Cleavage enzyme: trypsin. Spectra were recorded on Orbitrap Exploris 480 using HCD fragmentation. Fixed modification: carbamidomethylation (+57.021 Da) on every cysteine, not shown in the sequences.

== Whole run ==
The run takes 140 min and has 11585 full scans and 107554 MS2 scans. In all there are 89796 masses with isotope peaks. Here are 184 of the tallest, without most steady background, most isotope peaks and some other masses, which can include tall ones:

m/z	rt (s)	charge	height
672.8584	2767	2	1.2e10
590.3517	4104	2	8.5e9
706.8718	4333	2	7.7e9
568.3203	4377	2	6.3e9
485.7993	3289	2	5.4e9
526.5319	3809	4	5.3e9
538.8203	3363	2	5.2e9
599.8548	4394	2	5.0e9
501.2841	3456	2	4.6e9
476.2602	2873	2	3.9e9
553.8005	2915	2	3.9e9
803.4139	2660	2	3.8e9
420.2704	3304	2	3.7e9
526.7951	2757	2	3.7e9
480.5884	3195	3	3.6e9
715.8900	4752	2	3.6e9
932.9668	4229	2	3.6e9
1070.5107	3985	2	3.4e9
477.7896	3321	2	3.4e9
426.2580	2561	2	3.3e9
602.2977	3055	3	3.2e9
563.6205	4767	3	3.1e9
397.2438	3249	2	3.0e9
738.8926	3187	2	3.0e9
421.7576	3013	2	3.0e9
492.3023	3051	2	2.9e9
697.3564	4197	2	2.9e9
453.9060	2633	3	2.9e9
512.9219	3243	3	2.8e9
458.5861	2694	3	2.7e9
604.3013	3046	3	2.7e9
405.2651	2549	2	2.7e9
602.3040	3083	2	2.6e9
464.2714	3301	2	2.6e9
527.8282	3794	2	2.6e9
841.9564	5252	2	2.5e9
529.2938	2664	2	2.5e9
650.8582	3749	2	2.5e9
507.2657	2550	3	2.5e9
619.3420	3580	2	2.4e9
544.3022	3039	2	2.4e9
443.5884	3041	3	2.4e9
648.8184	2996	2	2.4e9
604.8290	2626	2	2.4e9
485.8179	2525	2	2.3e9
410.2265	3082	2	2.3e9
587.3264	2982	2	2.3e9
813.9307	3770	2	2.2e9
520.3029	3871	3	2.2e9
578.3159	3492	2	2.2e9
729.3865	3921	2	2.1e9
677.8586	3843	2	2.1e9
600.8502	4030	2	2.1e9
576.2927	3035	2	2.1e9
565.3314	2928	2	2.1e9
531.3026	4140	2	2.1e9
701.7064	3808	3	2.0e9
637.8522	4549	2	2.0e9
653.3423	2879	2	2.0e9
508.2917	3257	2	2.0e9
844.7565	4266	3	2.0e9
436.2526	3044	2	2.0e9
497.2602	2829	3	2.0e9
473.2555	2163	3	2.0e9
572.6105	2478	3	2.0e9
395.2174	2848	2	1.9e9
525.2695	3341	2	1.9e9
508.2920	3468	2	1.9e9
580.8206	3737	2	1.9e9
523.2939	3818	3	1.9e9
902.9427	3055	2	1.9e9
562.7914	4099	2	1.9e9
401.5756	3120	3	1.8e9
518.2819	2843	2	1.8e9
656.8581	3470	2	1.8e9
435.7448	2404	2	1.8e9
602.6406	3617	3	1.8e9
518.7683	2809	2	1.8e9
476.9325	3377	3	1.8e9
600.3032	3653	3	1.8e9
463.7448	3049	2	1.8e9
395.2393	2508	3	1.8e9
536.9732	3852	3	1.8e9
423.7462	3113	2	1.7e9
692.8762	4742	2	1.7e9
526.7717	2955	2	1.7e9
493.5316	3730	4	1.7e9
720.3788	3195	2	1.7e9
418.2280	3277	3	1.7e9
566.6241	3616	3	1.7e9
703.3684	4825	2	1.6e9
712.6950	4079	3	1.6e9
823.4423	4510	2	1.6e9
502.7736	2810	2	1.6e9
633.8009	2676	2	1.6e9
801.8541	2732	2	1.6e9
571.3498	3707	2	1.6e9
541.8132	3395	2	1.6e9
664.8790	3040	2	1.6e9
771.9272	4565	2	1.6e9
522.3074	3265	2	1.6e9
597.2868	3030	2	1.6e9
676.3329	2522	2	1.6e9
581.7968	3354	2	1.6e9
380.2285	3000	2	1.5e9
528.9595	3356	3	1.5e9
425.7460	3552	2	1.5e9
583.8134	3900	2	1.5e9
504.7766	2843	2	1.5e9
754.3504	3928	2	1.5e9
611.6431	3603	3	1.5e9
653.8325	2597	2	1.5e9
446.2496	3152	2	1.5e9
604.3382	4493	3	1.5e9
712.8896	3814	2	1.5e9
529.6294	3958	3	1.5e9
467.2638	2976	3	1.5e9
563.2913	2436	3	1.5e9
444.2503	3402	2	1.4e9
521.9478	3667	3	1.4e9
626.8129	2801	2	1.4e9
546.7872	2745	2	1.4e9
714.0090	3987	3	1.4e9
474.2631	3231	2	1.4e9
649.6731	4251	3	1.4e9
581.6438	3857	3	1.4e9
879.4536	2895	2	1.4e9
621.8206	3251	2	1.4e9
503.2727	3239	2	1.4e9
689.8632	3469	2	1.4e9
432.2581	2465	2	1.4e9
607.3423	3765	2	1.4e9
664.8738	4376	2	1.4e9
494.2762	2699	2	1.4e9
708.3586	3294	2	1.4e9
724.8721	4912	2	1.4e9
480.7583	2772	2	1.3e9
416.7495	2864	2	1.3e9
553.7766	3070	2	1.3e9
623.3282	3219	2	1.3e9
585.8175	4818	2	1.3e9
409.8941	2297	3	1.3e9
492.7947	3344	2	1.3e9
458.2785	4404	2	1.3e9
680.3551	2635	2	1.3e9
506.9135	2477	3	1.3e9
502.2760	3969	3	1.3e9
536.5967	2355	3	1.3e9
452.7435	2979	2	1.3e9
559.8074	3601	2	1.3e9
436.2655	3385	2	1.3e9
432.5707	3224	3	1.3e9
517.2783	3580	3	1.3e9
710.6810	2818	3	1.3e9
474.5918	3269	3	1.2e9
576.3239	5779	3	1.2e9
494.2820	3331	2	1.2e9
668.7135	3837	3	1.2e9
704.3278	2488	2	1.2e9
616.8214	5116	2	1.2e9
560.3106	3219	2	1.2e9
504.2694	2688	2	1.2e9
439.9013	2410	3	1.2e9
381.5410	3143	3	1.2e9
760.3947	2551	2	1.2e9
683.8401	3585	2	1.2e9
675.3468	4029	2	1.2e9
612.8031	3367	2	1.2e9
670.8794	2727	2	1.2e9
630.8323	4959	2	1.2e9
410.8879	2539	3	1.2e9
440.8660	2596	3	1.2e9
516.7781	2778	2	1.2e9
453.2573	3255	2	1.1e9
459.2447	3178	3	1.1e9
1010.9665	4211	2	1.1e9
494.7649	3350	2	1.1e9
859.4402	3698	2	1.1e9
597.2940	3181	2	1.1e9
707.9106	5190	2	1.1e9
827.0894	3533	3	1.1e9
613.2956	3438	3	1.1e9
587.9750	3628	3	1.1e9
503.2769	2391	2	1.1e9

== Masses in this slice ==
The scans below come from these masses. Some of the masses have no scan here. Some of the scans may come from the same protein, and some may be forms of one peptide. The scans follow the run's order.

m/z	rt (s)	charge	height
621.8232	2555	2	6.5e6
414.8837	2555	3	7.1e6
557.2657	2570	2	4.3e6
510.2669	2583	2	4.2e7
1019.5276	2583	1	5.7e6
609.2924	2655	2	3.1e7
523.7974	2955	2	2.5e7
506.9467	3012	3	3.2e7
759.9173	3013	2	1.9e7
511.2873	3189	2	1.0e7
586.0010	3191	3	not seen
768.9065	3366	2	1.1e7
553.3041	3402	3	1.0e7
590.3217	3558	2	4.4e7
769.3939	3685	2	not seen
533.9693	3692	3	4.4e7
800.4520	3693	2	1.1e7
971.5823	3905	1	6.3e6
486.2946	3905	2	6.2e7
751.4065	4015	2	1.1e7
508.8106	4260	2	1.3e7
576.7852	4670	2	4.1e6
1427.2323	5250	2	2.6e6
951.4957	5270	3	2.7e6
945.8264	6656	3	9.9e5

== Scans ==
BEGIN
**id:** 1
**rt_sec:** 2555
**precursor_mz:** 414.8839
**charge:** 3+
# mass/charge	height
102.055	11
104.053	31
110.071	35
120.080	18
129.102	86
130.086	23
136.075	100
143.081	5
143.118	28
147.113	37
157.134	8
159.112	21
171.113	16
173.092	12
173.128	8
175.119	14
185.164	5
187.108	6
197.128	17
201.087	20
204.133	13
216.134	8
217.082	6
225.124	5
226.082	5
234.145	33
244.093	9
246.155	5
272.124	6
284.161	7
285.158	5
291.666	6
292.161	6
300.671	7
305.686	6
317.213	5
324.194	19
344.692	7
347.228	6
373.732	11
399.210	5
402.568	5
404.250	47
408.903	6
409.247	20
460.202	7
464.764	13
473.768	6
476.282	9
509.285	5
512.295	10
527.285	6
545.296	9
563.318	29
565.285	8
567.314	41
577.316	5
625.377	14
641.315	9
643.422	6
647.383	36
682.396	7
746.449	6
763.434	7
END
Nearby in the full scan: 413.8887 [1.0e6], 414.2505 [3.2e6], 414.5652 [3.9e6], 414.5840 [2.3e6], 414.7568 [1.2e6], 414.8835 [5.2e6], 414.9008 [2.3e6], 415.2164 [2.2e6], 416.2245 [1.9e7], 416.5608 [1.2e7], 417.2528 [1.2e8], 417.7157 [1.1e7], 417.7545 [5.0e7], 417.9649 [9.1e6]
Proposed peptides: {"IKSESMYGLSK": "firm"}
Interpreted peaks: 102.055 -> immonium E; 104.053 -> immonium M; 129.102 -> y1-18; 130.086 -> y1-17; 136.075 -> immonium Y; 147.113 -> y1; 216.134 -> y2-18; 234.145 -> y2; 284.161 -> y5^2; 347.228 -> y3; 404.250 -> y4; 527.285 -> b5-18; 545.296 -> b5; 565.285 -> y10^2; 567.314 -> y5

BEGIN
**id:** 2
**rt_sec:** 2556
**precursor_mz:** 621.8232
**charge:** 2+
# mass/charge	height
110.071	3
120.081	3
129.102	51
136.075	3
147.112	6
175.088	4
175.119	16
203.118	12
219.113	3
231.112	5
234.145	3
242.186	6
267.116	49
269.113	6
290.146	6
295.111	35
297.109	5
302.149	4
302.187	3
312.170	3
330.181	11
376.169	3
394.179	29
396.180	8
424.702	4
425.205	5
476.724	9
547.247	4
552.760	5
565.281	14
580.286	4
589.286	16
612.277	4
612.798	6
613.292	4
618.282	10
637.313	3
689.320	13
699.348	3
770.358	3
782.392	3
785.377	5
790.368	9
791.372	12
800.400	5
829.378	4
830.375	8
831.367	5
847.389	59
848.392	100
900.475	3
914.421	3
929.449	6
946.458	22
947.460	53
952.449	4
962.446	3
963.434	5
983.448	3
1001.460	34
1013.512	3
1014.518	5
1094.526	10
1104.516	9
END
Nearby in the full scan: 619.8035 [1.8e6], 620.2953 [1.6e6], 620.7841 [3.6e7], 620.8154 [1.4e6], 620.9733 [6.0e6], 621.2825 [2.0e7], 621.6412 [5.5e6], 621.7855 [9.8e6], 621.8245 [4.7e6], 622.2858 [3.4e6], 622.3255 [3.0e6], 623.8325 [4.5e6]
The same neutral mass as scan 1, in a different charge state and at about the same time. Shared peaks include that scan's y1, y2 and y10^2.
Proposed peptides: {"IKSESMYGLSK": "good"}
Interpreted peaks: 129.102 -> y1-18; 136.075 -> immonium Y; 147.112 -> y1; 234.145 -> y2; 242.186 -> b2; 565.281 -> y10^2; 785.377 -> y7; 914.421 -> y8; 983.448 -> y9-18; 1001.460 -> y9
Looks chimeric with: M(+15.99)FVGTAAQEDR [z=2] - 175.119 -> y1; 290.146 -> y2; 295.111 -> b2; 394.179 -> b3; 547.247 -> y4; 618.282 -> y5; 689.320 -> y6; 790.368 -> y7; 847.389 -> y8; 946.458 -> y9

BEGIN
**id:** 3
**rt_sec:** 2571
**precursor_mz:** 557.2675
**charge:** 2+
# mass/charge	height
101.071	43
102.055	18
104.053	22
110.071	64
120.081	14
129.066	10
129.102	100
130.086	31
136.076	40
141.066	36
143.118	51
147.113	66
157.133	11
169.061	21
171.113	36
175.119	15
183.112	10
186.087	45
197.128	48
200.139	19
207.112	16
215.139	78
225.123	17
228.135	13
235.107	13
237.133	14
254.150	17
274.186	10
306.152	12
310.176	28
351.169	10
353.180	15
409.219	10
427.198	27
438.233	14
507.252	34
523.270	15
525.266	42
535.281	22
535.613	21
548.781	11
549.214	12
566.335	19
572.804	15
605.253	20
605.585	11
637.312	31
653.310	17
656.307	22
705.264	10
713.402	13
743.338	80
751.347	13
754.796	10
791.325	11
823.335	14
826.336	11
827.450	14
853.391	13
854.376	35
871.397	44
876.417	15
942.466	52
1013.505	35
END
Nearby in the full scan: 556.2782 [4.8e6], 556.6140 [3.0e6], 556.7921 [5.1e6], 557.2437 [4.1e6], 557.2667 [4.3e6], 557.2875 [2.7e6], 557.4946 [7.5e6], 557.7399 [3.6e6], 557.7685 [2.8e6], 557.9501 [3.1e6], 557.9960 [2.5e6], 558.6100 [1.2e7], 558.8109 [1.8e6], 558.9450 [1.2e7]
Proposed peptides: {"EIQSMSGAYK": "firm"}
Interpreted peaks: 101.071 -> immonium Q; 102.055 -> a1; 104.053 -> immonium M; 129.102 -> y1-18; 130.086 -> y1-17; 136.076 -> immonium Y; 147.113 -> y1; 215.139 -> a2; 225.123 -> b2-18; 310.176 -> y2; 353.180 -> b3-18; 427.198 -> y8-18^2; 438.233 -> y4; 507.252 -> y5-18; 525.266 -> y5; 656.307 -> y6; 743.338 -> y7; 853.391 -> y8-18; 854.376 -> y8-17; 871.397 -> y8

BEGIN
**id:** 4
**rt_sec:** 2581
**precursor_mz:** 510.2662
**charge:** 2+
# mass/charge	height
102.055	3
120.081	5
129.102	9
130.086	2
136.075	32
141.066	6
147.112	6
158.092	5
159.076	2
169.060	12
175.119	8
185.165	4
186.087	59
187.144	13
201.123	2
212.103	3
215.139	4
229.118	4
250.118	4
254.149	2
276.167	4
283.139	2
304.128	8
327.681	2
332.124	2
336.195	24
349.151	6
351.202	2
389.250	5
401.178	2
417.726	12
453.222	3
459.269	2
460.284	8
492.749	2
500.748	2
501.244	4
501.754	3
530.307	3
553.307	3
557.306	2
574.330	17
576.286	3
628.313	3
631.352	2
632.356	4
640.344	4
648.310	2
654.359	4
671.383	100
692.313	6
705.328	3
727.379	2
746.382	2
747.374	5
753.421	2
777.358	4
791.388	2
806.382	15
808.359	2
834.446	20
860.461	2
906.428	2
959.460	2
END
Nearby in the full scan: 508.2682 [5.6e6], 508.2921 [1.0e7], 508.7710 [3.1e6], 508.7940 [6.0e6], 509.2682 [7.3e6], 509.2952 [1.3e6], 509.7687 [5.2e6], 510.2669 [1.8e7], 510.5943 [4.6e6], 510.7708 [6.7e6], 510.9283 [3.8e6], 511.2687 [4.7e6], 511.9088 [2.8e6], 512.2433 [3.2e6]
Proposed peptides: {"ANYPNAITR": "firm"}
Interpreted peaks: 136.075 -> immonium Y; 158.092 -> a2; 169.060 -> b2-17; 175.119 -> y1; 186.087 -> b2; 187.144 -> int. IT-28; 212.103 -> int. PN; 215.139 -> int. IT; 276.167 -> y2; 283.139 -> int. PNA; 327.681 -> y6-17^2; 332.124 -> b3-17; 336.195 -> y6^2; 349.151 -> b3; 389.250 -> y3; 417.726 -> y7^2; 460.284 -> y4; 501.754 -> precursor-17^2; 557.306 -> y5-17; 574.330 -> y5; 654.359 -> y6-17; 671.383 -> y6; 834.446 -> y7
Looks chimeric with: SREQFELSSYKR [z=3] - 501.244 -> b4; 553.307 -> y4; 640.344 -> y5; 648.310 -> b5; 753.421 -> y6

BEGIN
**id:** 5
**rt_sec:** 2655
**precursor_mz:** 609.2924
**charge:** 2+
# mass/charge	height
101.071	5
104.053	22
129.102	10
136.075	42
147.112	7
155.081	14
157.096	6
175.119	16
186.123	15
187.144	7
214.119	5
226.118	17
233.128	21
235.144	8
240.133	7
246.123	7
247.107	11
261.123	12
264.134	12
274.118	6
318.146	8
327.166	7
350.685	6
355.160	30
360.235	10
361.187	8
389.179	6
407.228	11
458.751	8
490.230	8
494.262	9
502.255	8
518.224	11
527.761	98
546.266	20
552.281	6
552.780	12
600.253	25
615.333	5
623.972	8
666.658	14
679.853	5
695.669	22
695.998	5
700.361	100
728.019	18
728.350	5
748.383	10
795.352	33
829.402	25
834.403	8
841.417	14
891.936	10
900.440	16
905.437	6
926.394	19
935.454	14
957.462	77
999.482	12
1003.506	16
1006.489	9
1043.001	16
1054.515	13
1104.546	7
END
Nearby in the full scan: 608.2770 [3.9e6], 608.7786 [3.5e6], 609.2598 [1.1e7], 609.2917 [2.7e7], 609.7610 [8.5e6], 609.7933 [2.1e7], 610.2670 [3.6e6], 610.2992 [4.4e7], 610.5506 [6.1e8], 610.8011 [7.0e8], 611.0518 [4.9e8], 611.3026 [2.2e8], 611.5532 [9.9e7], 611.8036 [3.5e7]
Proposed peptides: {"YPGAEPAEVER": "firm"}
Interpreted peaks: 136.075 -> immonium Y; 155.081 -> int. PG; 175.119 -> y1; 226.118 -> int. PGA; 233.128 -> a2; 261.123 -> b2; 318.146 -> b3; 350.685 -> y6^2; 355.160 -> int. PGAE; 361.187 -> a4; 389.179 -> b4; 490.230 -> a5; 518.224 -> b5; 527.761 -> y10^2; 700.361 -> y6; 829.402 -> y7; 900.440 -> y8; 957.462 -> y9; 1054.515 -> y10
Looks chimeric with: QYMGEDSPYK [z=2] - 147.112 -> y1; 407.228 -> y3; 494.262 -> y4; 795.352 -> y7; 926.394 -> y8

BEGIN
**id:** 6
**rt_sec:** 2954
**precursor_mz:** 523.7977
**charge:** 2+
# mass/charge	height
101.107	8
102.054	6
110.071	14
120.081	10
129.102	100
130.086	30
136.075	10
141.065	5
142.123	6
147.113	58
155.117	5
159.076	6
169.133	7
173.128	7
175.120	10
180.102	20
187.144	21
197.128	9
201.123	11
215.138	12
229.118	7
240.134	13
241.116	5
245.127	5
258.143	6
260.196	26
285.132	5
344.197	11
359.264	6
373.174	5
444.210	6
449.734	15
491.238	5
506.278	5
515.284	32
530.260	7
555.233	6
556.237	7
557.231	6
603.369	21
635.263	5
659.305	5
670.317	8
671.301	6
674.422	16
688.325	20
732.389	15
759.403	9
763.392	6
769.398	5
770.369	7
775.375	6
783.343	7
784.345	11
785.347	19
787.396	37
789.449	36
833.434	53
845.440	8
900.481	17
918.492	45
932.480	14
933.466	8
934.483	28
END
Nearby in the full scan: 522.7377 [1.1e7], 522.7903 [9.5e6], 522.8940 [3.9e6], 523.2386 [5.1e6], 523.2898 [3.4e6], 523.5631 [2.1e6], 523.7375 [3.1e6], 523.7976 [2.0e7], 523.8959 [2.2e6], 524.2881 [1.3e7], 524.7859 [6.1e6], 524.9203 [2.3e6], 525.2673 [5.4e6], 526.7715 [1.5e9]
Proposed peptides: {"KEDAPFVIK": "firm"}
Interpreted peaks: 101.107 -> a1; 102.054 -> immonium E; 120.081 -> immonium F; 129.102 -> y1-18; 130.086 -> y1-17; 147.113 -> y1; 240.134 -> b2-18; 241.116 -> b2-17; 245.127 -> int. PF; 258.143 -> b2; 260.196 -> y2; 344.197 -> int. PFV; 359.264 -> y3; 373.174 -> b3; 444.210 -> b4; 515.284 -> precursor-17^2; 670.317 -> b6-18; 671.301 -> b6-17; 674.422 -> y6; 688.325 -> b6; 759.403 -> a7; 770.369 -> b7-17; 787.396 -> b7; 789.449 -> y7; 900.481 -> b8; 918.492 -> y8

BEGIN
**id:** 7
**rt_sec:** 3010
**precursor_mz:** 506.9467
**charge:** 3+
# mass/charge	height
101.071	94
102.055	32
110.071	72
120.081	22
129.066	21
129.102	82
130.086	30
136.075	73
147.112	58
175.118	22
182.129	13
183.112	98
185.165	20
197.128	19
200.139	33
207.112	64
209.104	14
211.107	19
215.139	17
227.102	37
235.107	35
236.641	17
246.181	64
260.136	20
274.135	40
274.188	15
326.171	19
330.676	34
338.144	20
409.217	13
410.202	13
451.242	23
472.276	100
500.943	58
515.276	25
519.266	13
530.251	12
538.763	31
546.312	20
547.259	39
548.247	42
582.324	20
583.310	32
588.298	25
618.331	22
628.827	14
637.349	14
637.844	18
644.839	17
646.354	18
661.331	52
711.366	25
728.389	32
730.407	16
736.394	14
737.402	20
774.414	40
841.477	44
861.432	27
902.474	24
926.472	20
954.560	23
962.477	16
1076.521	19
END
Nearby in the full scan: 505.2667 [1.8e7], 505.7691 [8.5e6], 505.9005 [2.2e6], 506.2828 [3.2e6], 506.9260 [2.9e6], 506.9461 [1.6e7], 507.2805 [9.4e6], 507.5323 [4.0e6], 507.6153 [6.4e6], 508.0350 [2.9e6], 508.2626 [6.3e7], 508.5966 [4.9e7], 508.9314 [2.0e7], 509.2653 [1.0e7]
Proposed peptides: {"QVEAHLLQQPEVK": "firm"}
Interpreted peaks: 101.071 -> a1; 102.055 -> immonium E; 110.071 -> immonium H; 129.102 -> y1-18; 130.086 -> y1-17; 147.112 -> y1; 200.139 -> a2; 209.104 -> int. AH; 211.107 -> b2-17; 227.102 -> int. PE; 236.641 -> y4^2; 246.181 -> y2; 274.135 -> b5-18^2; 326.171 -> int. PEV; 330.676 -> b6-18^2; 338.144 -> int. EAH; 410.202 -> b4-18; 472.276 -> y4; 500.943 -> precursor-18^3; 515.276 -> b9-18^2; 546.312 -> y9^2; 547.259 -> b5-18; 548.247 -> b5-17; 582.324 -> y5-18; 583.310 -> y5-17; 637.349 -> y11-18^2; 637.844 -> y11-17^2; 646.354 -> y11^2; 661.331 -> b6-17; 711.366 -> y6-17; 728.389 -> y6; 774.414 -> b7-17; 841.477 -> y7; 902.474 -> b8-17; 954.560 -> y8

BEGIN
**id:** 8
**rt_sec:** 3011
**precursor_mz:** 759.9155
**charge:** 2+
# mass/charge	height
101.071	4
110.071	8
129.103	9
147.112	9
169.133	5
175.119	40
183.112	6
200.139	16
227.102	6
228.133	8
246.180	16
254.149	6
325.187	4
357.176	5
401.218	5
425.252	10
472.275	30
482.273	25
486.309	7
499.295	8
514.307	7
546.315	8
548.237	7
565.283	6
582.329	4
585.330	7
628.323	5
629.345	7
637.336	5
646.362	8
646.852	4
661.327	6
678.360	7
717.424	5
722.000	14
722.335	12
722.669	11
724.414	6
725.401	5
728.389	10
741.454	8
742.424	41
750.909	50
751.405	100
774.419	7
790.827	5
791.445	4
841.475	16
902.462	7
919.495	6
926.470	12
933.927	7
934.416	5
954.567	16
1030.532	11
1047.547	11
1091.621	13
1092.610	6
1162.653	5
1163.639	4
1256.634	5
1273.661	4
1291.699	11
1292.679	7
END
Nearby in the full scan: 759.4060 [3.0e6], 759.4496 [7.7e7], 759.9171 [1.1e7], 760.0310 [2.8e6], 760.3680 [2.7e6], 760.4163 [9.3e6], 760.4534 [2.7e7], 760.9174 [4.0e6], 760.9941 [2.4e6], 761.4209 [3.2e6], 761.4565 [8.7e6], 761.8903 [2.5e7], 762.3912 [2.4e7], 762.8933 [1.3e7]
Same neutral mass as scan 7, in a different charge state and at about the same time. The peaks in common include that scan's y1, y2, y4, y6, y7, y8, y9^2 and y11^2.
Proposed peptides: {"QVEAHLLQQPEVK": "firm"}
Interpreted peaks: 101.071 -> a1; 110.071 -> immonium H; 129.103 -> y1-18; 147.112 -> y1; 200.139 -> a2; 227.102 -> int. PE; 228.133 -> b2; 246.180 -> y2; 357.176 -> b3; 472.275 -> y4; 546.315 -> y9^2; 548.237 -> b5-17; 565.283 -> b5; 582.329 -> y5-18; 628.323 -> b11-18^2; 637.336 -> b11^2; 646.362 -> y11^2; 661.327 -> b6-17; 678.360 -> b6; 728.389 -> y6; 750.909 -> precursor-18^2; 751.405 -> precursor-17^2; 774.419 -> b7-17; 791.445 -> b7; 841.475 -> y7; 902.462 -> b8-17; 919.495 -> b8; 954.567 -> y8; 1030.532 -> b9-17; 1047.547 -> b9; 1091.621 -> y9; 1162.653 -> y10; 1256.634 -> b11-17; 1273.661 -> b11; 1291.699 -> y11

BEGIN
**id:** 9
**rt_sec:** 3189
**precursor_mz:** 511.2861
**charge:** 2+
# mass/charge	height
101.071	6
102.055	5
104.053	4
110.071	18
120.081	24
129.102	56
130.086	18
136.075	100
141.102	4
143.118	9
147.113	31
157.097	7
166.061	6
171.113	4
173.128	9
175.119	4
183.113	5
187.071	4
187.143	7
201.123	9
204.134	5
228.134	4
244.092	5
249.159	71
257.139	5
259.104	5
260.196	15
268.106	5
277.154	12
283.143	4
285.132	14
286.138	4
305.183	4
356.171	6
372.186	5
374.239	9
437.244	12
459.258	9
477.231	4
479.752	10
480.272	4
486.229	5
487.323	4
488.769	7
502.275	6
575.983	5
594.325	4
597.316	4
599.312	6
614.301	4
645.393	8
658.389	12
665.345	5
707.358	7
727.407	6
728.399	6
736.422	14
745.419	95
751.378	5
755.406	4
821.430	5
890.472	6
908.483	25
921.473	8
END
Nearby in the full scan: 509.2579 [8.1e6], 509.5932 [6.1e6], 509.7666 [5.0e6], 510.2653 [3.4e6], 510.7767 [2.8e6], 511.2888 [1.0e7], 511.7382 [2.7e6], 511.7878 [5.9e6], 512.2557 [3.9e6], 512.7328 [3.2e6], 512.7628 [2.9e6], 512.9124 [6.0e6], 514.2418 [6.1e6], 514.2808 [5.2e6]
Proposed peptides: {"LYSGNLNLK": "firm"}
Interpreted peaks: 129.102 -> y1-18; 130.086 -> y1-17; 136.075 -> immonium Y; 147.113 -> y1; 228.134 -> int. NL; 249.159 -> a2; 259.104 -> int. SGN; 260.196 -> y2; 277.154 -> b2; 372.186 -> int. SGNL; 374.239 -> y3; 487.323 -> y4; 658.389 -> y6; 727.407 -> y7-18; 728.399 -> y7-17; 745.419 -> y7; 890.472 -> y8-18; 908.483 -> y8

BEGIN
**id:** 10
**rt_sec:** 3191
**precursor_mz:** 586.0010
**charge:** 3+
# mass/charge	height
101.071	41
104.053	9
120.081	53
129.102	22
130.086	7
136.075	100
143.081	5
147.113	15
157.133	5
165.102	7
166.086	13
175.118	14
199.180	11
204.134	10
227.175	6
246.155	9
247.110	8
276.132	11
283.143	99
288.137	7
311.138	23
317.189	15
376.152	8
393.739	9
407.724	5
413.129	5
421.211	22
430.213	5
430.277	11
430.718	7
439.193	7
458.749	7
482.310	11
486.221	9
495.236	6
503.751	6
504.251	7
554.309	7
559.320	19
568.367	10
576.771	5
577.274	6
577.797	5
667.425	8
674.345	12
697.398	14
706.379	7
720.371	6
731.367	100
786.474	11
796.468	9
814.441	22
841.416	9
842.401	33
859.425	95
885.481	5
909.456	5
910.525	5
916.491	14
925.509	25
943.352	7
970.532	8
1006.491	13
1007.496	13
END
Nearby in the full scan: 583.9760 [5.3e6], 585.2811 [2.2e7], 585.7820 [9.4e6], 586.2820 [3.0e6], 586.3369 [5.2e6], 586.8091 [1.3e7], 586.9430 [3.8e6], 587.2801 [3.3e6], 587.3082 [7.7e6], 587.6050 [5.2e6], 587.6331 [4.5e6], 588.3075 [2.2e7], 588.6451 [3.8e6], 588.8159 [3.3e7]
Proposed peptides: {"RAIGIGVSTDPTKDVVK": "good"}
Interpreted peaks: 129.102 -> y1-18; 130.086 -> y1-17; 147.113 -> y1; 393.739 -> y7^2; 667.425 -> b7; 706.379 -> b14^2; 786.474 -> y7; 970.532 -> b10
Looks chimeric with: YFQGDELAAR [z=2] - 175.118 -> y1; 246.155 -> y2; 311.138 -> b2; 430.277 -> y4; 559.320 -> y5; 674.345 -> y6; 731.367 -> y7; 859.425 -> y8; 1006.491 -> y9

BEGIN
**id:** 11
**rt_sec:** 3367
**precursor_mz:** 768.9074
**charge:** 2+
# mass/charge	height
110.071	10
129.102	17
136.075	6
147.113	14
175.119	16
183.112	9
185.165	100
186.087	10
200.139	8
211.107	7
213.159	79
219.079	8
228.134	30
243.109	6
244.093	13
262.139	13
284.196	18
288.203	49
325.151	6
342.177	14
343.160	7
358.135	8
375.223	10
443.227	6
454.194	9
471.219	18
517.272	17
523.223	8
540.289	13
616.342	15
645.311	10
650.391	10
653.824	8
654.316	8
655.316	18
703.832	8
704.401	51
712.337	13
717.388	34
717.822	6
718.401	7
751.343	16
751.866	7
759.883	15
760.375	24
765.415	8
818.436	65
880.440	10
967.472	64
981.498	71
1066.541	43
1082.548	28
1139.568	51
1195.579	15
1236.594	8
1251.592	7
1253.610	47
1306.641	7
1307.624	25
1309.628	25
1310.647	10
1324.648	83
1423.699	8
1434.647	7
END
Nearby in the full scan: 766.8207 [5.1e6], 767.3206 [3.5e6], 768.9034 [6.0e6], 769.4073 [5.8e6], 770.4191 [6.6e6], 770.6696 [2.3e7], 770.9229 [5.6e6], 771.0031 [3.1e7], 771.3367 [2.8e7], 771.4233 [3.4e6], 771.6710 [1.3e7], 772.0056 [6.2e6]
Proposed peptides: {"IVANGTYTTVNDIR": "firm"}
Interpreted peaks: 136.075 -> immonium Y; 175.119 -> y1; 185.165 -> a2; 186.087 -> int. AN; 213.159 -> b2; 243.109 -> int. ANG; 284.196 -> b3; 288.203 -> y2; 343.160 -> int. NDI; 517.272 -> y4; 616.342 -> y5; 653.824 -> y12-18^2; 654.316 -> y12-17^2; 717.388 -> y6; 818.436 -> y7; 981.498 -> y8; 1082.548 -> y9; 1139.568 -> y10; 1236.594 -> y11-17; 1253.610 -> y11; 1306.641 -> y12-18; 1307.624 -> y12-17; 1324.648 -> y12
Looks chimeric with: LNNEVSDDFKLDK [z=2] - 147.113 -> y1; 228.134 -> b2; 262.139 -> y2; 342.177 -> b3; 375.223 -> y3; 471.219 -> b4; 765.415 -> y6; 880.440 -> y7; 967.472 -> y8; 1066.541 -> y9; 1195.579 -> y10; 1309.628 -> y11

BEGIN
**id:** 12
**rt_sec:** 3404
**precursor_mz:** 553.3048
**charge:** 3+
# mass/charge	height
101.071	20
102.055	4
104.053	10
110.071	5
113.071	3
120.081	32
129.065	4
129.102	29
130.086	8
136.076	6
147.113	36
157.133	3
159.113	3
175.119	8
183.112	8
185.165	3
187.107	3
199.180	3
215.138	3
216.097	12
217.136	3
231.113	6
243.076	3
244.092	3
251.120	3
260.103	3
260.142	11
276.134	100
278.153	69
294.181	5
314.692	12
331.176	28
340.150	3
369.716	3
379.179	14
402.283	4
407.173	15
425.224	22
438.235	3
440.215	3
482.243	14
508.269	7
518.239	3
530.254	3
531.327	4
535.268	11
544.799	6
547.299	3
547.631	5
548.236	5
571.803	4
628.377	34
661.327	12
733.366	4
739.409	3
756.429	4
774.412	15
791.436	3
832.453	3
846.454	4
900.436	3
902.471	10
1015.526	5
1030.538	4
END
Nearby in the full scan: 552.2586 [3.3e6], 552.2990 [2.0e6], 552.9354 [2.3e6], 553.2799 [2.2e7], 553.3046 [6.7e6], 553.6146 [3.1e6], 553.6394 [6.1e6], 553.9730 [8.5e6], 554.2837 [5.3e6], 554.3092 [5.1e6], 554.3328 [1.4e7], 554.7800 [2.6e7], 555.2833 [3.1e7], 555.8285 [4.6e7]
Proposed peptides: {"(-17.03)-QVEAHLLQQPEVKR": "firm"}
Interpreted peaks: 101.071 -> immonium Q; 102.055 -> immonium E; 110.071 -> immonium H; 175.119 -> y1; 183.112 -> a2; 314.692 -> y5^2; 340.150 -> b3; 369.716 -> y6-18^2; 402.283 -> y3; 531.327 -> y4; 547.299 -> precursor-18^3; 547.631 -> precursor-17^3; 628.377 -> y5; 661.327 -> b6; 739.409 -> y6-17; 756.429 -> y6; 774.412 -> b7; 902.471 -> b8; 1030.538 -> b9

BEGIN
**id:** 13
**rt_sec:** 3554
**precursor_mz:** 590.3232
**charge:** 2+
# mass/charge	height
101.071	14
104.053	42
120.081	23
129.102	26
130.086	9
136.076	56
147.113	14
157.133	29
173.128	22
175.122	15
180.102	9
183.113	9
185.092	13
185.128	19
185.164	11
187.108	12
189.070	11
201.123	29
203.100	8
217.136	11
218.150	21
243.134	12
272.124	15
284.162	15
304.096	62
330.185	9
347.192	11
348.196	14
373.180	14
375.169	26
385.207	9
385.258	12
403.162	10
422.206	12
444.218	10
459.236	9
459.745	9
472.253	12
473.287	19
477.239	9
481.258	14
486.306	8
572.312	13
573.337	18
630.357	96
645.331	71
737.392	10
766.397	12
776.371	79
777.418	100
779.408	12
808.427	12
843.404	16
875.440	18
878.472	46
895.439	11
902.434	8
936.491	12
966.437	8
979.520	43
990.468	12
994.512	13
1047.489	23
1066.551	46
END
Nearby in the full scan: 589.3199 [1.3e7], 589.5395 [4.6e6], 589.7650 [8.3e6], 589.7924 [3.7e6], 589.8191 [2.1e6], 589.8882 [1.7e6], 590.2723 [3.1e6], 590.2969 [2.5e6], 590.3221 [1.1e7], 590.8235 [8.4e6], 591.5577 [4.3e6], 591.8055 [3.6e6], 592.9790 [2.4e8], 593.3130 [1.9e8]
Proposed peptides: {"ISTTFGSTPLR": "firm"}
Interpreted peaks: 120.081 -> immonium F; 173.128 -> a2; 175.122 -> y1; 183.113 -> b2-18; 201.123 -> b2; 284.162 -> b3-18; 385.207 -> b4-18; 385.258 -> y3; 481.258 -> y9-18^2; 486.306 -> y4; 573.337 -> y5; 630.357 -> y6; 777.418 -> y7; 878.472 -> y8; 979.520 -> y9; 1066.551 -> y10
Looks chimeric with: MGDVMGDLQGR [z=2] - 189.070 -> b2; 304.096 -> b3; 403.162 -> b4; 645.331 -> y6; 776.371 -> y7; 875.440 -> y8; 990.468 -> y9; 1047.489 -> y10

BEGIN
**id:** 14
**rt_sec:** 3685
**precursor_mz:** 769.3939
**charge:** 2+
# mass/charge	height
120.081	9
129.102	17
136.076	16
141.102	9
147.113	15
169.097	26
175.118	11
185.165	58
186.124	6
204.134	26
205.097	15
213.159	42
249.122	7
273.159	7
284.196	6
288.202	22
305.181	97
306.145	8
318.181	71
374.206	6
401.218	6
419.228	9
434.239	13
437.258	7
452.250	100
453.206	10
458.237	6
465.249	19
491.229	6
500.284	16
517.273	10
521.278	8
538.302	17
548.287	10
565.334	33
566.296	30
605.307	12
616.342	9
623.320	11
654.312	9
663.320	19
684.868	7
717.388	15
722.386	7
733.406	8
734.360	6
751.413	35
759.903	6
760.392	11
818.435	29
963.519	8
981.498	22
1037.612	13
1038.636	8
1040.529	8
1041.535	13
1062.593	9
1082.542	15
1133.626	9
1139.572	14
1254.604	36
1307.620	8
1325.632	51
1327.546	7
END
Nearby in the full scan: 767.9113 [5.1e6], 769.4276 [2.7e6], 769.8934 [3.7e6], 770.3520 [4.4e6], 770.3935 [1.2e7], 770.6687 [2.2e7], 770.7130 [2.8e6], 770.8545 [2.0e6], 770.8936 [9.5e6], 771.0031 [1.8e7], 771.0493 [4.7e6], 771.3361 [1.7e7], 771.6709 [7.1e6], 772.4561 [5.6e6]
Against scan 11, the neutral mass is about 0.97 Da heavier. The peaks in common include that scan's y2, y4, y5, y6, y7, y8, y9 and y10. Shifted by that mass: scan 11's y11 to 1254.604, y12 to 1325.632.
Proposed peptides: {"IVAN(+0.98)GTYTTVNDIR": "firm"}
Interpreted peaks: 136.076 -> immonium Y; 175.118 -> y1; 185.165 -> a2; 213.159 -> b2; 284.196 -> b3; 288.202 -> y2; 517.273 -> y4; 616.342 -> y5; 654.312 -> y12-18^2; 663.320 -> y12^2; 717.388 -> y6; 760.392 -> precursor-18^2; 818.435 -> y7; 981.498 -> y8; 1082.542 -> y9; 1139.572 -> y10; 1254.604 -> y11; 1307.620 -> y12-18; 1325.632 -> y12

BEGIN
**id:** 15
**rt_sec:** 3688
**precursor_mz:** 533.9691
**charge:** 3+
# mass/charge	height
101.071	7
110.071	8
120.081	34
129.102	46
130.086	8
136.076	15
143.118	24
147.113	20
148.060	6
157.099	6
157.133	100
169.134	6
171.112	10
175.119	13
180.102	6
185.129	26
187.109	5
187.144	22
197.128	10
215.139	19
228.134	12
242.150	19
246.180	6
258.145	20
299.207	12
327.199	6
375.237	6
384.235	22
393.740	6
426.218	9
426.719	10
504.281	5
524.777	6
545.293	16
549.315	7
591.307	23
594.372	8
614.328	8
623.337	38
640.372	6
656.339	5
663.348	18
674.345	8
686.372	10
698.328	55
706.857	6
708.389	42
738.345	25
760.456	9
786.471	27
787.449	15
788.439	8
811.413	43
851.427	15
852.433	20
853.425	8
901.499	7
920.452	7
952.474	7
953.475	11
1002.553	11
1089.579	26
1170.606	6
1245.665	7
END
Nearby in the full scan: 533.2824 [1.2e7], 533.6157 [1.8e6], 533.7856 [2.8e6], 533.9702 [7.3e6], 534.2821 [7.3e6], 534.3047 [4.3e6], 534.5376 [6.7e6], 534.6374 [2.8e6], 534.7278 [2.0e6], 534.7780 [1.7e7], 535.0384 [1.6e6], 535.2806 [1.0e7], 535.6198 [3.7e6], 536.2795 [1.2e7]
Compared with scan 10, the neutral mass is about 156.10 Da lighter. Shared peaks include scan 10's y1, y7 and y7^2.
Proposed peptides: {"AIGIGVSTDPTKDVVK": "firm"}
Interpreted peaks: 129.102 -> y1-18; 130.086 -> y1-17; 147.113 -> y1; 157.133 -> a2; 185.129 -> b2; 228.134 -> int. GIG; 242.150 -> b3; 246.180 -> y2; 393.740 -> y7^2; 545.293 -> y10^2; 614.328 -> y12-18^2; 623.337 -> y12^2; 708.389 -> y14^2; 786.471 -> y7; 901.499 -> y8; 1002.553 -> y9; 1089.579 -> y10; 1245.665 -> y12
Looks chimeric with: LTLM(+15.99)SESLR [z=2] - 175.119 -> y1; 215.139 -> b2; 375.237 -> y3; 504.281 -> y4; 591.307 -> y5; 738.345 -> y6; 851.427 -> y7; 952.474 -> y8

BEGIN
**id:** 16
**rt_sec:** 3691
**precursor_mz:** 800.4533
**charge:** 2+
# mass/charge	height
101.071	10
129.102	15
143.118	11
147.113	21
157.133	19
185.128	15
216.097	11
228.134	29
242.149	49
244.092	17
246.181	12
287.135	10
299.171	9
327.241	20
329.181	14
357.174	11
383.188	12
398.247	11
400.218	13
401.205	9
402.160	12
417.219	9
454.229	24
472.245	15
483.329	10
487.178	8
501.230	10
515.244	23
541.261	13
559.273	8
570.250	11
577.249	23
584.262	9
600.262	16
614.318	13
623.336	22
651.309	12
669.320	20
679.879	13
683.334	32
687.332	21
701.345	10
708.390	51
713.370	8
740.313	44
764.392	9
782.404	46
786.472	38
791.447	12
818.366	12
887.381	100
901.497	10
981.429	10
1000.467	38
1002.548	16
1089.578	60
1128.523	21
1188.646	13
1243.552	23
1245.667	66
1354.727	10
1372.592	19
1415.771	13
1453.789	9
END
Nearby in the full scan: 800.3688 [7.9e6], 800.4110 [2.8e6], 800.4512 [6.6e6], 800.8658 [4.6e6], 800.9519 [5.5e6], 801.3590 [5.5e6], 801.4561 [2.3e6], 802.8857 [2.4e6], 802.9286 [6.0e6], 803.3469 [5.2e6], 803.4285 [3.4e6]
Same neutral mass as scan 15, in a different charge state and at about the same time. Shared peaks include scan 15's y2, y7, y8, y9, y10, y12, y12^2 and y14^2.
Proposed peptides: {"AIGIGVSTDPTKDVVK": "firm"}
Interpreted peaks: 129.102 -> y1-18; 147.113 -> y1; 157.133 -> a2; 185.128 -> b2; 242.149 -> b3; 246.181 -> y2; 327.241 -> y3-18; 623.336 -> y12^2; 679.879 -> y13^2; 708.390 -> y14^2; 786.472 -> y7; 791.447 -> precursor-18^2; 901.497 -> y8; 1002.548 -> y9; 1089.578 -> y10; 1188.646 -> y11; 1245.667 -> y12; 1354.727 -> b14; 1415.771 -> y14; 1453.789 -> b15
Looks chimeric with: INEDQIFYCNQR [z=2] - 228.134 -> b2; 357.174 -> b3; 417.219 -> y3; 577.249 -> y4; 600.262 -> b5; 740.313 -> y5; 887.381 -> y6; 1000.467 -> y7; 1128.523 -> y8; 1243.552 -> y9; 1372.592 -> y10

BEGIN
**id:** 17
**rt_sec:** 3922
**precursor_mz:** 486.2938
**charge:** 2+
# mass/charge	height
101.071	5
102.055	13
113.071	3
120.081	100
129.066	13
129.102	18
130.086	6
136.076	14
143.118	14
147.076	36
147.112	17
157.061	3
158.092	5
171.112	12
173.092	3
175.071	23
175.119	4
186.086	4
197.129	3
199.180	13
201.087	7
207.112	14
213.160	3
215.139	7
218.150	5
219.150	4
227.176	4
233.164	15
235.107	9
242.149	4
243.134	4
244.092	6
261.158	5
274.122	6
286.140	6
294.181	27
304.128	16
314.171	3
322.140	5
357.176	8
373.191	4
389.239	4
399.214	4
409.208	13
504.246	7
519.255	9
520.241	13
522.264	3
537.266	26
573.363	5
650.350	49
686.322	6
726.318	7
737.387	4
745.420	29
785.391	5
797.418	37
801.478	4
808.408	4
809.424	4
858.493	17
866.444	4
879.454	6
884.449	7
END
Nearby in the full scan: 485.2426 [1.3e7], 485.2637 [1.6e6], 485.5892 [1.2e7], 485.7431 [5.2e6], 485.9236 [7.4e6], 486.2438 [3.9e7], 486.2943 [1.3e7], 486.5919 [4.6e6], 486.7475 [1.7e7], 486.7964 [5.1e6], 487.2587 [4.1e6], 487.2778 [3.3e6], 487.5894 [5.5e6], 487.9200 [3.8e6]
Proposed peptides: {"LGDIAIIEK": "good"}
Interpreted peaks: 102.055 -> immonium E; 129.102 -> y1-18; 130.086 -> y1-17; 143.118 -> a2; 147.112 -> y1; 171.112 -> b2; 286.140 -> b3; 389.239 -> y3; 573.363 -> y5; 801.478 -> y7; 858.493 -> y8
Looks chimeric with: SSFLQDFK [z=2] - 175.071 -> b2; 294.181 -> y2; 322.140 -> b3; 409.208 -> y3; 537.266 -> y4; 650.350 -> y5; 797.418 -> y6; 884.449 -> y7

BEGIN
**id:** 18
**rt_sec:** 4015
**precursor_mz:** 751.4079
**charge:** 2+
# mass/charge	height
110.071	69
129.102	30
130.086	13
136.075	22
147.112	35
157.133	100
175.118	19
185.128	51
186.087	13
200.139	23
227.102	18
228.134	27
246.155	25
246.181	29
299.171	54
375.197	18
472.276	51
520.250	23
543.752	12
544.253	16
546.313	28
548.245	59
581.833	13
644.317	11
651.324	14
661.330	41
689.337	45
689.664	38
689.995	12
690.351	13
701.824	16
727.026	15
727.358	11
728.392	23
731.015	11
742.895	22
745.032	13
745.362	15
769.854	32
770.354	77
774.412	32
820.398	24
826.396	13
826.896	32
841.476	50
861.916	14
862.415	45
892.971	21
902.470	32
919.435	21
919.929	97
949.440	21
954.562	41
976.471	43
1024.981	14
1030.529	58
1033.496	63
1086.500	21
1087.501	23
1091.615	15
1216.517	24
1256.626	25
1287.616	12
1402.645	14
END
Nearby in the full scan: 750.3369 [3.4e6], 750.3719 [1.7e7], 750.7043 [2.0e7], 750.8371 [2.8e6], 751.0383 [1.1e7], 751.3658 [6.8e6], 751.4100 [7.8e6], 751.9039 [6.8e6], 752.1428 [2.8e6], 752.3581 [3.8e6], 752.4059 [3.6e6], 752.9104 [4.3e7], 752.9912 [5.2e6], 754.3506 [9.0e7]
Against scan 8, this peptide measures about 17.02 Da lighter. Shared peaks include scan 8's y1, y2, y4, y6, y7, y8, y9 and y9^2. Shifted by that mass: scan 8's b6 to 661.330, b7 to 774.412, b8 to 902.470, b9 to 1030.529, b11 to 1256.626.
Proposed peptides: {"(-17.03)-QVEAHLLQQPEVK": "good"}
Interpreted peaks: 110.071 -> immonium H; 129.102 -> y1-18; 130.086 -> y1-17; 147.112 -> y1; 246.181 -> y2; 472.276 -> y4; 520.250 -> a5; 546.313 -> y9^2; 548.245 -> b5; 581.833 -> y10^2; 661.330 -> b6; 728.392 -> y6; 742.895 -> precursor-17^2; 774.412 -> b7; 841.476 -> y7; 902.470 -> b8; 954.562 -> y8; 1030.529 -> b9; 1091.615 -> y9; 1256.626 -> b11
Looks chimeric with: ALNLDAIHDTVHEMAKDEAR [z=3] - 175.118 -> y1; 185.128 -> b2; 246.155 -> y2; 299.171 -> b3; 375.197 -> y3; 820.398 -> y7; 949.440 -> y8; 1086.500 -> y9

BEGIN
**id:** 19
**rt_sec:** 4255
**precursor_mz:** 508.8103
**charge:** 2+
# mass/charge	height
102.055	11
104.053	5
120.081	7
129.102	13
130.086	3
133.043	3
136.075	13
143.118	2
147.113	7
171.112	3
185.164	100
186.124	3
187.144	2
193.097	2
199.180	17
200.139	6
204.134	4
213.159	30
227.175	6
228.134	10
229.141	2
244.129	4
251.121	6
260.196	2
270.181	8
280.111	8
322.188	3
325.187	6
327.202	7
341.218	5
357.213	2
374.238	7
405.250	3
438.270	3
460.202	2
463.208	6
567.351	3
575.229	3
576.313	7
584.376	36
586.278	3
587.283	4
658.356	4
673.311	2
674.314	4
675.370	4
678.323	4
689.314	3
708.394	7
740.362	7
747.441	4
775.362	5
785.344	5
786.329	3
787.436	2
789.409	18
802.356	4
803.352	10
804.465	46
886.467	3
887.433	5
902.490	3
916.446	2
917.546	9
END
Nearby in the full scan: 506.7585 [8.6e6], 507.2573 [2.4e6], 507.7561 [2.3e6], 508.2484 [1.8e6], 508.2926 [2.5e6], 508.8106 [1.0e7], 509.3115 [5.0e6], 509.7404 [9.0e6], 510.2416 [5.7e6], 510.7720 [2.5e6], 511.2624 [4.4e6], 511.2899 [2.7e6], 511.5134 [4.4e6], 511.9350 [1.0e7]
Proposed peptides: {"VLGYPINLK": "firm"}
Interpreted peaks: 129.102 -> y1-18; 130.086 -> y1-17; 136.075 -> immonium Y; 143.118 -> int. LG-28; 147.113 -> y1; 171.112 -> int. LG; 185.164 -> a2; 200.139 -> int. IN-28; 213.159 -> b2; 228.134 -> int. IN; 260.196 -> y2; 270.181 -> b3; 325.187 -> int. PIN; 357.213 -> y3-17; 374.238 -> y3; 438.270 -> int. PINL; 567.351 -> y5-17; 584.376 -> y5; 747.441 -> y6; 787.436 -> y7-17; 804.465 -> y7; 917.546 -> y8
Looks chimeric with: IINVLGSDGK [z=2] - 204.134 -> y2; 227.175 -> b2; 341.218 -> b3; 675.370 -> y7; 789.409 -> y8; 902.490 -> y9

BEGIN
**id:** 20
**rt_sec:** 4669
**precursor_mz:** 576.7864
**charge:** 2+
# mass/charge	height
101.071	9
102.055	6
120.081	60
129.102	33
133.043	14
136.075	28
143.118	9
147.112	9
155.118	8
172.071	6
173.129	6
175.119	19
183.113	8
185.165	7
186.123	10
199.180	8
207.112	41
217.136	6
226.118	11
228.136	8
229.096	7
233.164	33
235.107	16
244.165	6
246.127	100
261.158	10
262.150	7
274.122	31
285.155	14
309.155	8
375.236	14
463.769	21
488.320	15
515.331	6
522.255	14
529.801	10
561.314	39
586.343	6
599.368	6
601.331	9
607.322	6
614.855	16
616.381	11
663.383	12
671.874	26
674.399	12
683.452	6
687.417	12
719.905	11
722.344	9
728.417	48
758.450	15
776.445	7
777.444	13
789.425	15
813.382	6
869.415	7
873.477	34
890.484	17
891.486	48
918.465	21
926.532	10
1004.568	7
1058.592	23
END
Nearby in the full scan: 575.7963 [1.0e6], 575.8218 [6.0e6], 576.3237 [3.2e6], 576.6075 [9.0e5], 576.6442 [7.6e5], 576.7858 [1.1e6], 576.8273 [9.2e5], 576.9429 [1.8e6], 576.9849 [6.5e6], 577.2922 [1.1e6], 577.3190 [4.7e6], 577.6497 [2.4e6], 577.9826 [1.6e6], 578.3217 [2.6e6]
Proposed peptides: {"SFEDLPAAFR": "firm"}
Interpreted peaks: 102.055 -> immonium E; 120.081 -> immonium F; 175.119 -> y1; 207.112 -> a2; 235.107 -> b2; 561.314 -> y5; 674.399 -> y6; 789.425 -> y7; 813.382 -> b8-18; 918.465 -> y8
Looks chimeric with: CILNGLGKDAAQIISR [z=3] - 262.150 -> y2; 274.122 -> b2; 375.236 -> y3; 488.320 -> y4; 616.381 -> y5; 687.417 -> y6; 758.450 -> y7; 873.477 -> y8; 1058.592 -> y10

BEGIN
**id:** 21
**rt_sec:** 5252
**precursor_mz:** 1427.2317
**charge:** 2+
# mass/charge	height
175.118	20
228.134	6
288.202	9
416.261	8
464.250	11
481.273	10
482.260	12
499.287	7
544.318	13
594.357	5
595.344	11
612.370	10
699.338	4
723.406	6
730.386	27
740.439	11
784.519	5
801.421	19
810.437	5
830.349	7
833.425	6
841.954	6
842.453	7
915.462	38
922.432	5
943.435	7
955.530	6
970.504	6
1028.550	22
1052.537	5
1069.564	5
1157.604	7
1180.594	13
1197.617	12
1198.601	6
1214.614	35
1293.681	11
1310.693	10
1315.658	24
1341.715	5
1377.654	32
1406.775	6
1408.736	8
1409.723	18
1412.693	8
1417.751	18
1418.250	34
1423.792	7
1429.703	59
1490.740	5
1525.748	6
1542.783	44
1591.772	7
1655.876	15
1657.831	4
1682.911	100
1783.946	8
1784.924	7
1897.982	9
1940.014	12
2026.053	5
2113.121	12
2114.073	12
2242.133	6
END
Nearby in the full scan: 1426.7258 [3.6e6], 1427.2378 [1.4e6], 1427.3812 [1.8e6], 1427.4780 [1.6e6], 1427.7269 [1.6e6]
Proposed peptides: {"QVASLLQSQNQIINTGEINAGEQQLR with an M+1 precursor": "good"}
Interpreted peaks: 175.118 -> y1; 228.134 -> b2; 288.202 -> y2; 416.261 -> y3; 481.273 -> b5-18; 482.260 -> b5-17; 499.287 -> b5; 544.318 -> y4; 594.357 -> b6-18; 595.344 -> b6-17; 612.370 -> b6; 723.406 -> b7-17; 730.386 -> y6; 740.439 -> b7; 801.421 -> y7; 810.437 -> b8-17; 915.462 -> y8; 955.530 -> b9; 1028.550 -> y9; 1052.537 -> b10-17; 1069.564 -> b10; 1157.604 -> y10; 1180.594 -> b11-17; 1197.617 -> b11; 1214.614 -> y11; 1293.681 -> b12-17; 1310.693 -> b12; 1315.658 -> y12; 1406.775 -> b13-17; 1412.693 -> y13-17; 1417.751 -> precursor-18^2; 1418.250 -> precursor-17^2; 1423.792 -> b13; 1429.703 -> y13; 1525.748 -> y14-17; 1542.783 -> y14; 1655.876 -> y15; 1783.946 -> y16; 1897.982 -> y17; 2026.053 -> y18

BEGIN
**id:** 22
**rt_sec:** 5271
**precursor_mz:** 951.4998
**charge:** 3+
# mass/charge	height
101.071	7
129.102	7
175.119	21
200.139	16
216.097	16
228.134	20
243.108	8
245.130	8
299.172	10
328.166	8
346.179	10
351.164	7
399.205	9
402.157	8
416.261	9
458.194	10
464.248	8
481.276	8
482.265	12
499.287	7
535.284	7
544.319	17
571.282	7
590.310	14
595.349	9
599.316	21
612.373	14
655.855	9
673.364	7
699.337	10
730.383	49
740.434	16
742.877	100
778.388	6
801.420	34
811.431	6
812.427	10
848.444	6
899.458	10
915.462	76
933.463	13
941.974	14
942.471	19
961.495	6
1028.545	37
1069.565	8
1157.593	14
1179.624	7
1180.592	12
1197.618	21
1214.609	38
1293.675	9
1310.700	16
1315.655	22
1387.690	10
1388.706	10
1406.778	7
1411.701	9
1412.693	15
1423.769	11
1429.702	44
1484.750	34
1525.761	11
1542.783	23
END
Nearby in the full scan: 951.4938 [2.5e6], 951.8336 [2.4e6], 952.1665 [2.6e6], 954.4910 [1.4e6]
Proposed peptides: {"QVASLLQSQNQIINTGEINAGEQQLR": "firm"}
Interpreted peaks: 101.071 -> a1; 175.119 -> y1; 200.139 -> a2; 216.097 -> int. QS; 228.134 -> b2; 243.108 -> int. QN; 299.172 -> b3; 416.261 -> y3; 481.276 -> b5-18; 482.265 -> b5-17; 499.287 -> b5; 544.319 -> y4; 595.349 -> b6-17; 612.373 -> b6; 673.364 -> y5; 730.383 -> y6; 740.434 -> b7; 801.420 -> y7; 915.462 -> y8; 1028.545 -> y9; 1069.565 -> b10; 1157.593 -> y10; 1180.592 -> b11-17; 1197.618 -> b11; 1214.609 -> y11; 1293.675 -> b12-17; 1310.700 -> b12; 1315.655 -> y12; 1411.701 -> y13-18; 1412.693 -> y13-18 13C; 1429.702 -> y13; 1525.761 -> y14-17; 1542.783 -> y14

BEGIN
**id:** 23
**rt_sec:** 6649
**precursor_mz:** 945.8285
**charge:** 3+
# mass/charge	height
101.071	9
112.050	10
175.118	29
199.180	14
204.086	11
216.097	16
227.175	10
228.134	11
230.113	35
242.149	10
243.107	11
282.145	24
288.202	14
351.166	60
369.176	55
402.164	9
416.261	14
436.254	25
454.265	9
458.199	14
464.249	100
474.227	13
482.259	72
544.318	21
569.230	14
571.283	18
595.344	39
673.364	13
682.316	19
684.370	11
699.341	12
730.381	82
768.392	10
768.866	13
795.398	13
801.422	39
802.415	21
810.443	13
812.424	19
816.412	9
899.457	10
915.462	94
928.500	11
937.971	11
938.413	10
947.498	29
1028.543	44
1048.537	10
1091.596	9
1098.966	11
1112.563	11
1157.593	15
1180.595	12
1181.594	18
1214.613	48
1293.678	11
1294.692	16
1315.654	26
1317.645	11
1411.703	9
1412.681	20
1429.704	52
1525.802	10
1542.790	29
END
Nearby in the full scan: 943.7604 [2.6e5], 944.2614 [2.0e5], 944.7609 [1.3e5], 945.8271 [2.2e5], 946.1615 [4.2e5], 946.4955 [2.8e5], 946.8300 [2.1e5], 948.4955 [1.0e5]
Against scan 22, the neutral mass is about 17.01 Da lighter. Recurring here: that scan's y7, y8, y9, y10, y11, y12, y13 and y14. Moved by the same mass: scan 22's b6 to 595.344, b11 to 1180.595, b12 to 1293.678.
Proposed peptides: {"(-17.03)-QVASLLQSQNQIINTGEINAGEQQLR": "firm"}
Interpreted peaks: 101.071 -> immonium Q; 175.118 -> y1; 199.180 -> int. LL-28; 216.097 -> int. QS; 227.175 -> int. LL; 228.134 -> int. IN; 242.149 -> int. LQ; 243.107 -> int. QN; 282.145 -> b3; 288.202 -> y2; 351.166 -> b4-18; 369.176 -> b4; 402.164 -> int. NTGE; 416.261 -> y3; 454.265 -> a5; 458.199 -> int. QSQN; 464.249 -> b5-18; 482.259 -> b5; 544.318 -> y4; 595.344 -> b6; 673.364 -> y5; 730.381 -> y6; 801.422 -> y7; 810.443 -> b8; 915.462 -> y8; 1028.543 -> y9; 1112.563 -> y20-17^2; 1157.593 -> y10; 1180.595 -> b11; 1214.613 -> y11; 1293.678 -> b12; 1294.692 -> b12 13C; 1315.654 -> y12; 1411.703 -> y13-18; 1412.681 -> y13-17; 1429.704 -> y13; 1542.790 -> y14

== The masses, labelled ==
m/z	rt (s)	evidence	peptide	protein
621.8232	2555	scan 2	IKSESMYGLSK	AcrB/AcrD/AcrF family protein (A0A412P785)
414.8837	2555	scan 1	IKSESMYGLSK	AcrB/AcrD/AcrF family protein (A0A412P785)
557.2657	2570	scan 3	EIQSMSGAYK	AcrB/AcrD/AcrF family protein (A0A412P785)
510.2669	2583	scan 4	ANYPNAITR	AcrB/AcrD/AcrF family protein (A0A412P785)
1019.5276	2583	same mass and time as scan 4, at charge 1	ANYPNAITR	AcrB/AcrD/AcrF family protein (A0A412P785)
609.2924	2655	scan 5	YPGAEPAEVER	AcrB/AcrD/AcrF family protein (A0A412P785)
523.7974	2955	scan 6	KEDAPFVIK	AcrB/AcrD/AcrF family protein (A0A412P785)
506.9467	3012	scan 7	QVEAHLLQQPEVK	AcrB/AcrD/AcrF family protein (A0A412P785)
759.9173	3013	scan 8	QVEAHLLQQPEVK	AcrB/AcrD/AcrF family protein (A0A412P785)
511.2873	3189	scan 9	LYSGNLNLK	Capsule polysaccharide biosynthesis protein (A0A4Q5HCN4)
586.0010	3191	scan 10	RAIGIGVSTDPTKDVVK	AcrB/AcrD/AcrF family protein (A0A412P785)
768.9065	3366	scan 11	IVANGTYTTVNDIR	AcrB/AcrD/AcrF family protein (A0A412P785)
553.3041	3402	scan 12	(-17.03)-QVEAHLLQQPEVKR	AcrB/AcrD/AcrF family protein (A0A412P785)
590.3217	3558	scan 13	ISTTFGSTPLR	AcrB/AcrD/AcrF family protein (A0A412P785)
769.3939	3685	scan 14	IVAN(+0.98)GTYTTVNDIR	AcrB/AcrD/AcrF family protein (A0A412P785)
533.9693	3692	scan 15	AIGIGVSTDPTKDVVK	AcrB/AcrD/AcrF family protein (A0A412P785)
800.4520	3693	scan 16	AIGIGVSTDPTKDVVK	AcrB/AcrD/AcrF family protein (A0A412P785)
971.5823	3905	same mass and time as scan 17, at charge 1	LGDIAIIEK	AcrB/AcrD/AcrF family protein (A0A412P785)
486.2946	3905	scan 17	LGDIAIIEK	AcrB/AcrD/AcrF family protein (A0A412P785)
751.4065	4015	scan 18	(-17.03)-QVEAHLLQQPEVK	AcrB/AcrD/AcrF family protein (A0A412P785)
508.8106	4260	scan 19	VLGYPINLK	Capsule polysaccharide biosynthesis protein (A0A4Q5HCN4)
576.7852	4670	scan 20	SFEDLPAAFR	Capsule polysaccharide biosynthesis protein (A0A4Q5HCN4)
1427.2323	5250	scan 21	QVASLLQSQNQIINTGEINAGEQQLR with an M+1 precursor	AcrB/AcrD/AcrF family protein (A0A412P785)
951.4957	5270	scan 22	QVASLLQSQNQIINTGEINAGEQQLR	AcrB/AcrD/AcrF family protein (A0A412P785)
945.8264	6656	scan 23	(-17.03)-QVASLLQSQNQIINTGEINAGEQQLR	AcrB/AcrD/AcrF family protein (A0A412P785)

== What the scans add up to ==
- Scans 1, 2, 3, 4, 5, 6, 7, 8, 10, 11, 12, 13, 14, 15, 16, 17, 18, 21, 22 and 23: 13 peptides of AcrB/AcrD/AcrF family protein (DWX27_13900, A0A412P785, Bacteroides intestinalis). These scans cover residues 35-43, 51-61, 70-90, 204-243, 256-264, 280-296, 576-600 and 640-648 of its 1010 residues.
- Scans 9, 19 and 20: 3 peptides of Capsule polysaccharide biosynthesis protein (EAJ06_12405, A0A4Q5HCN4, Bacteroides intestinalis). These scans cover residues 193-201, 448-457 and 478-486 of its 527 residues.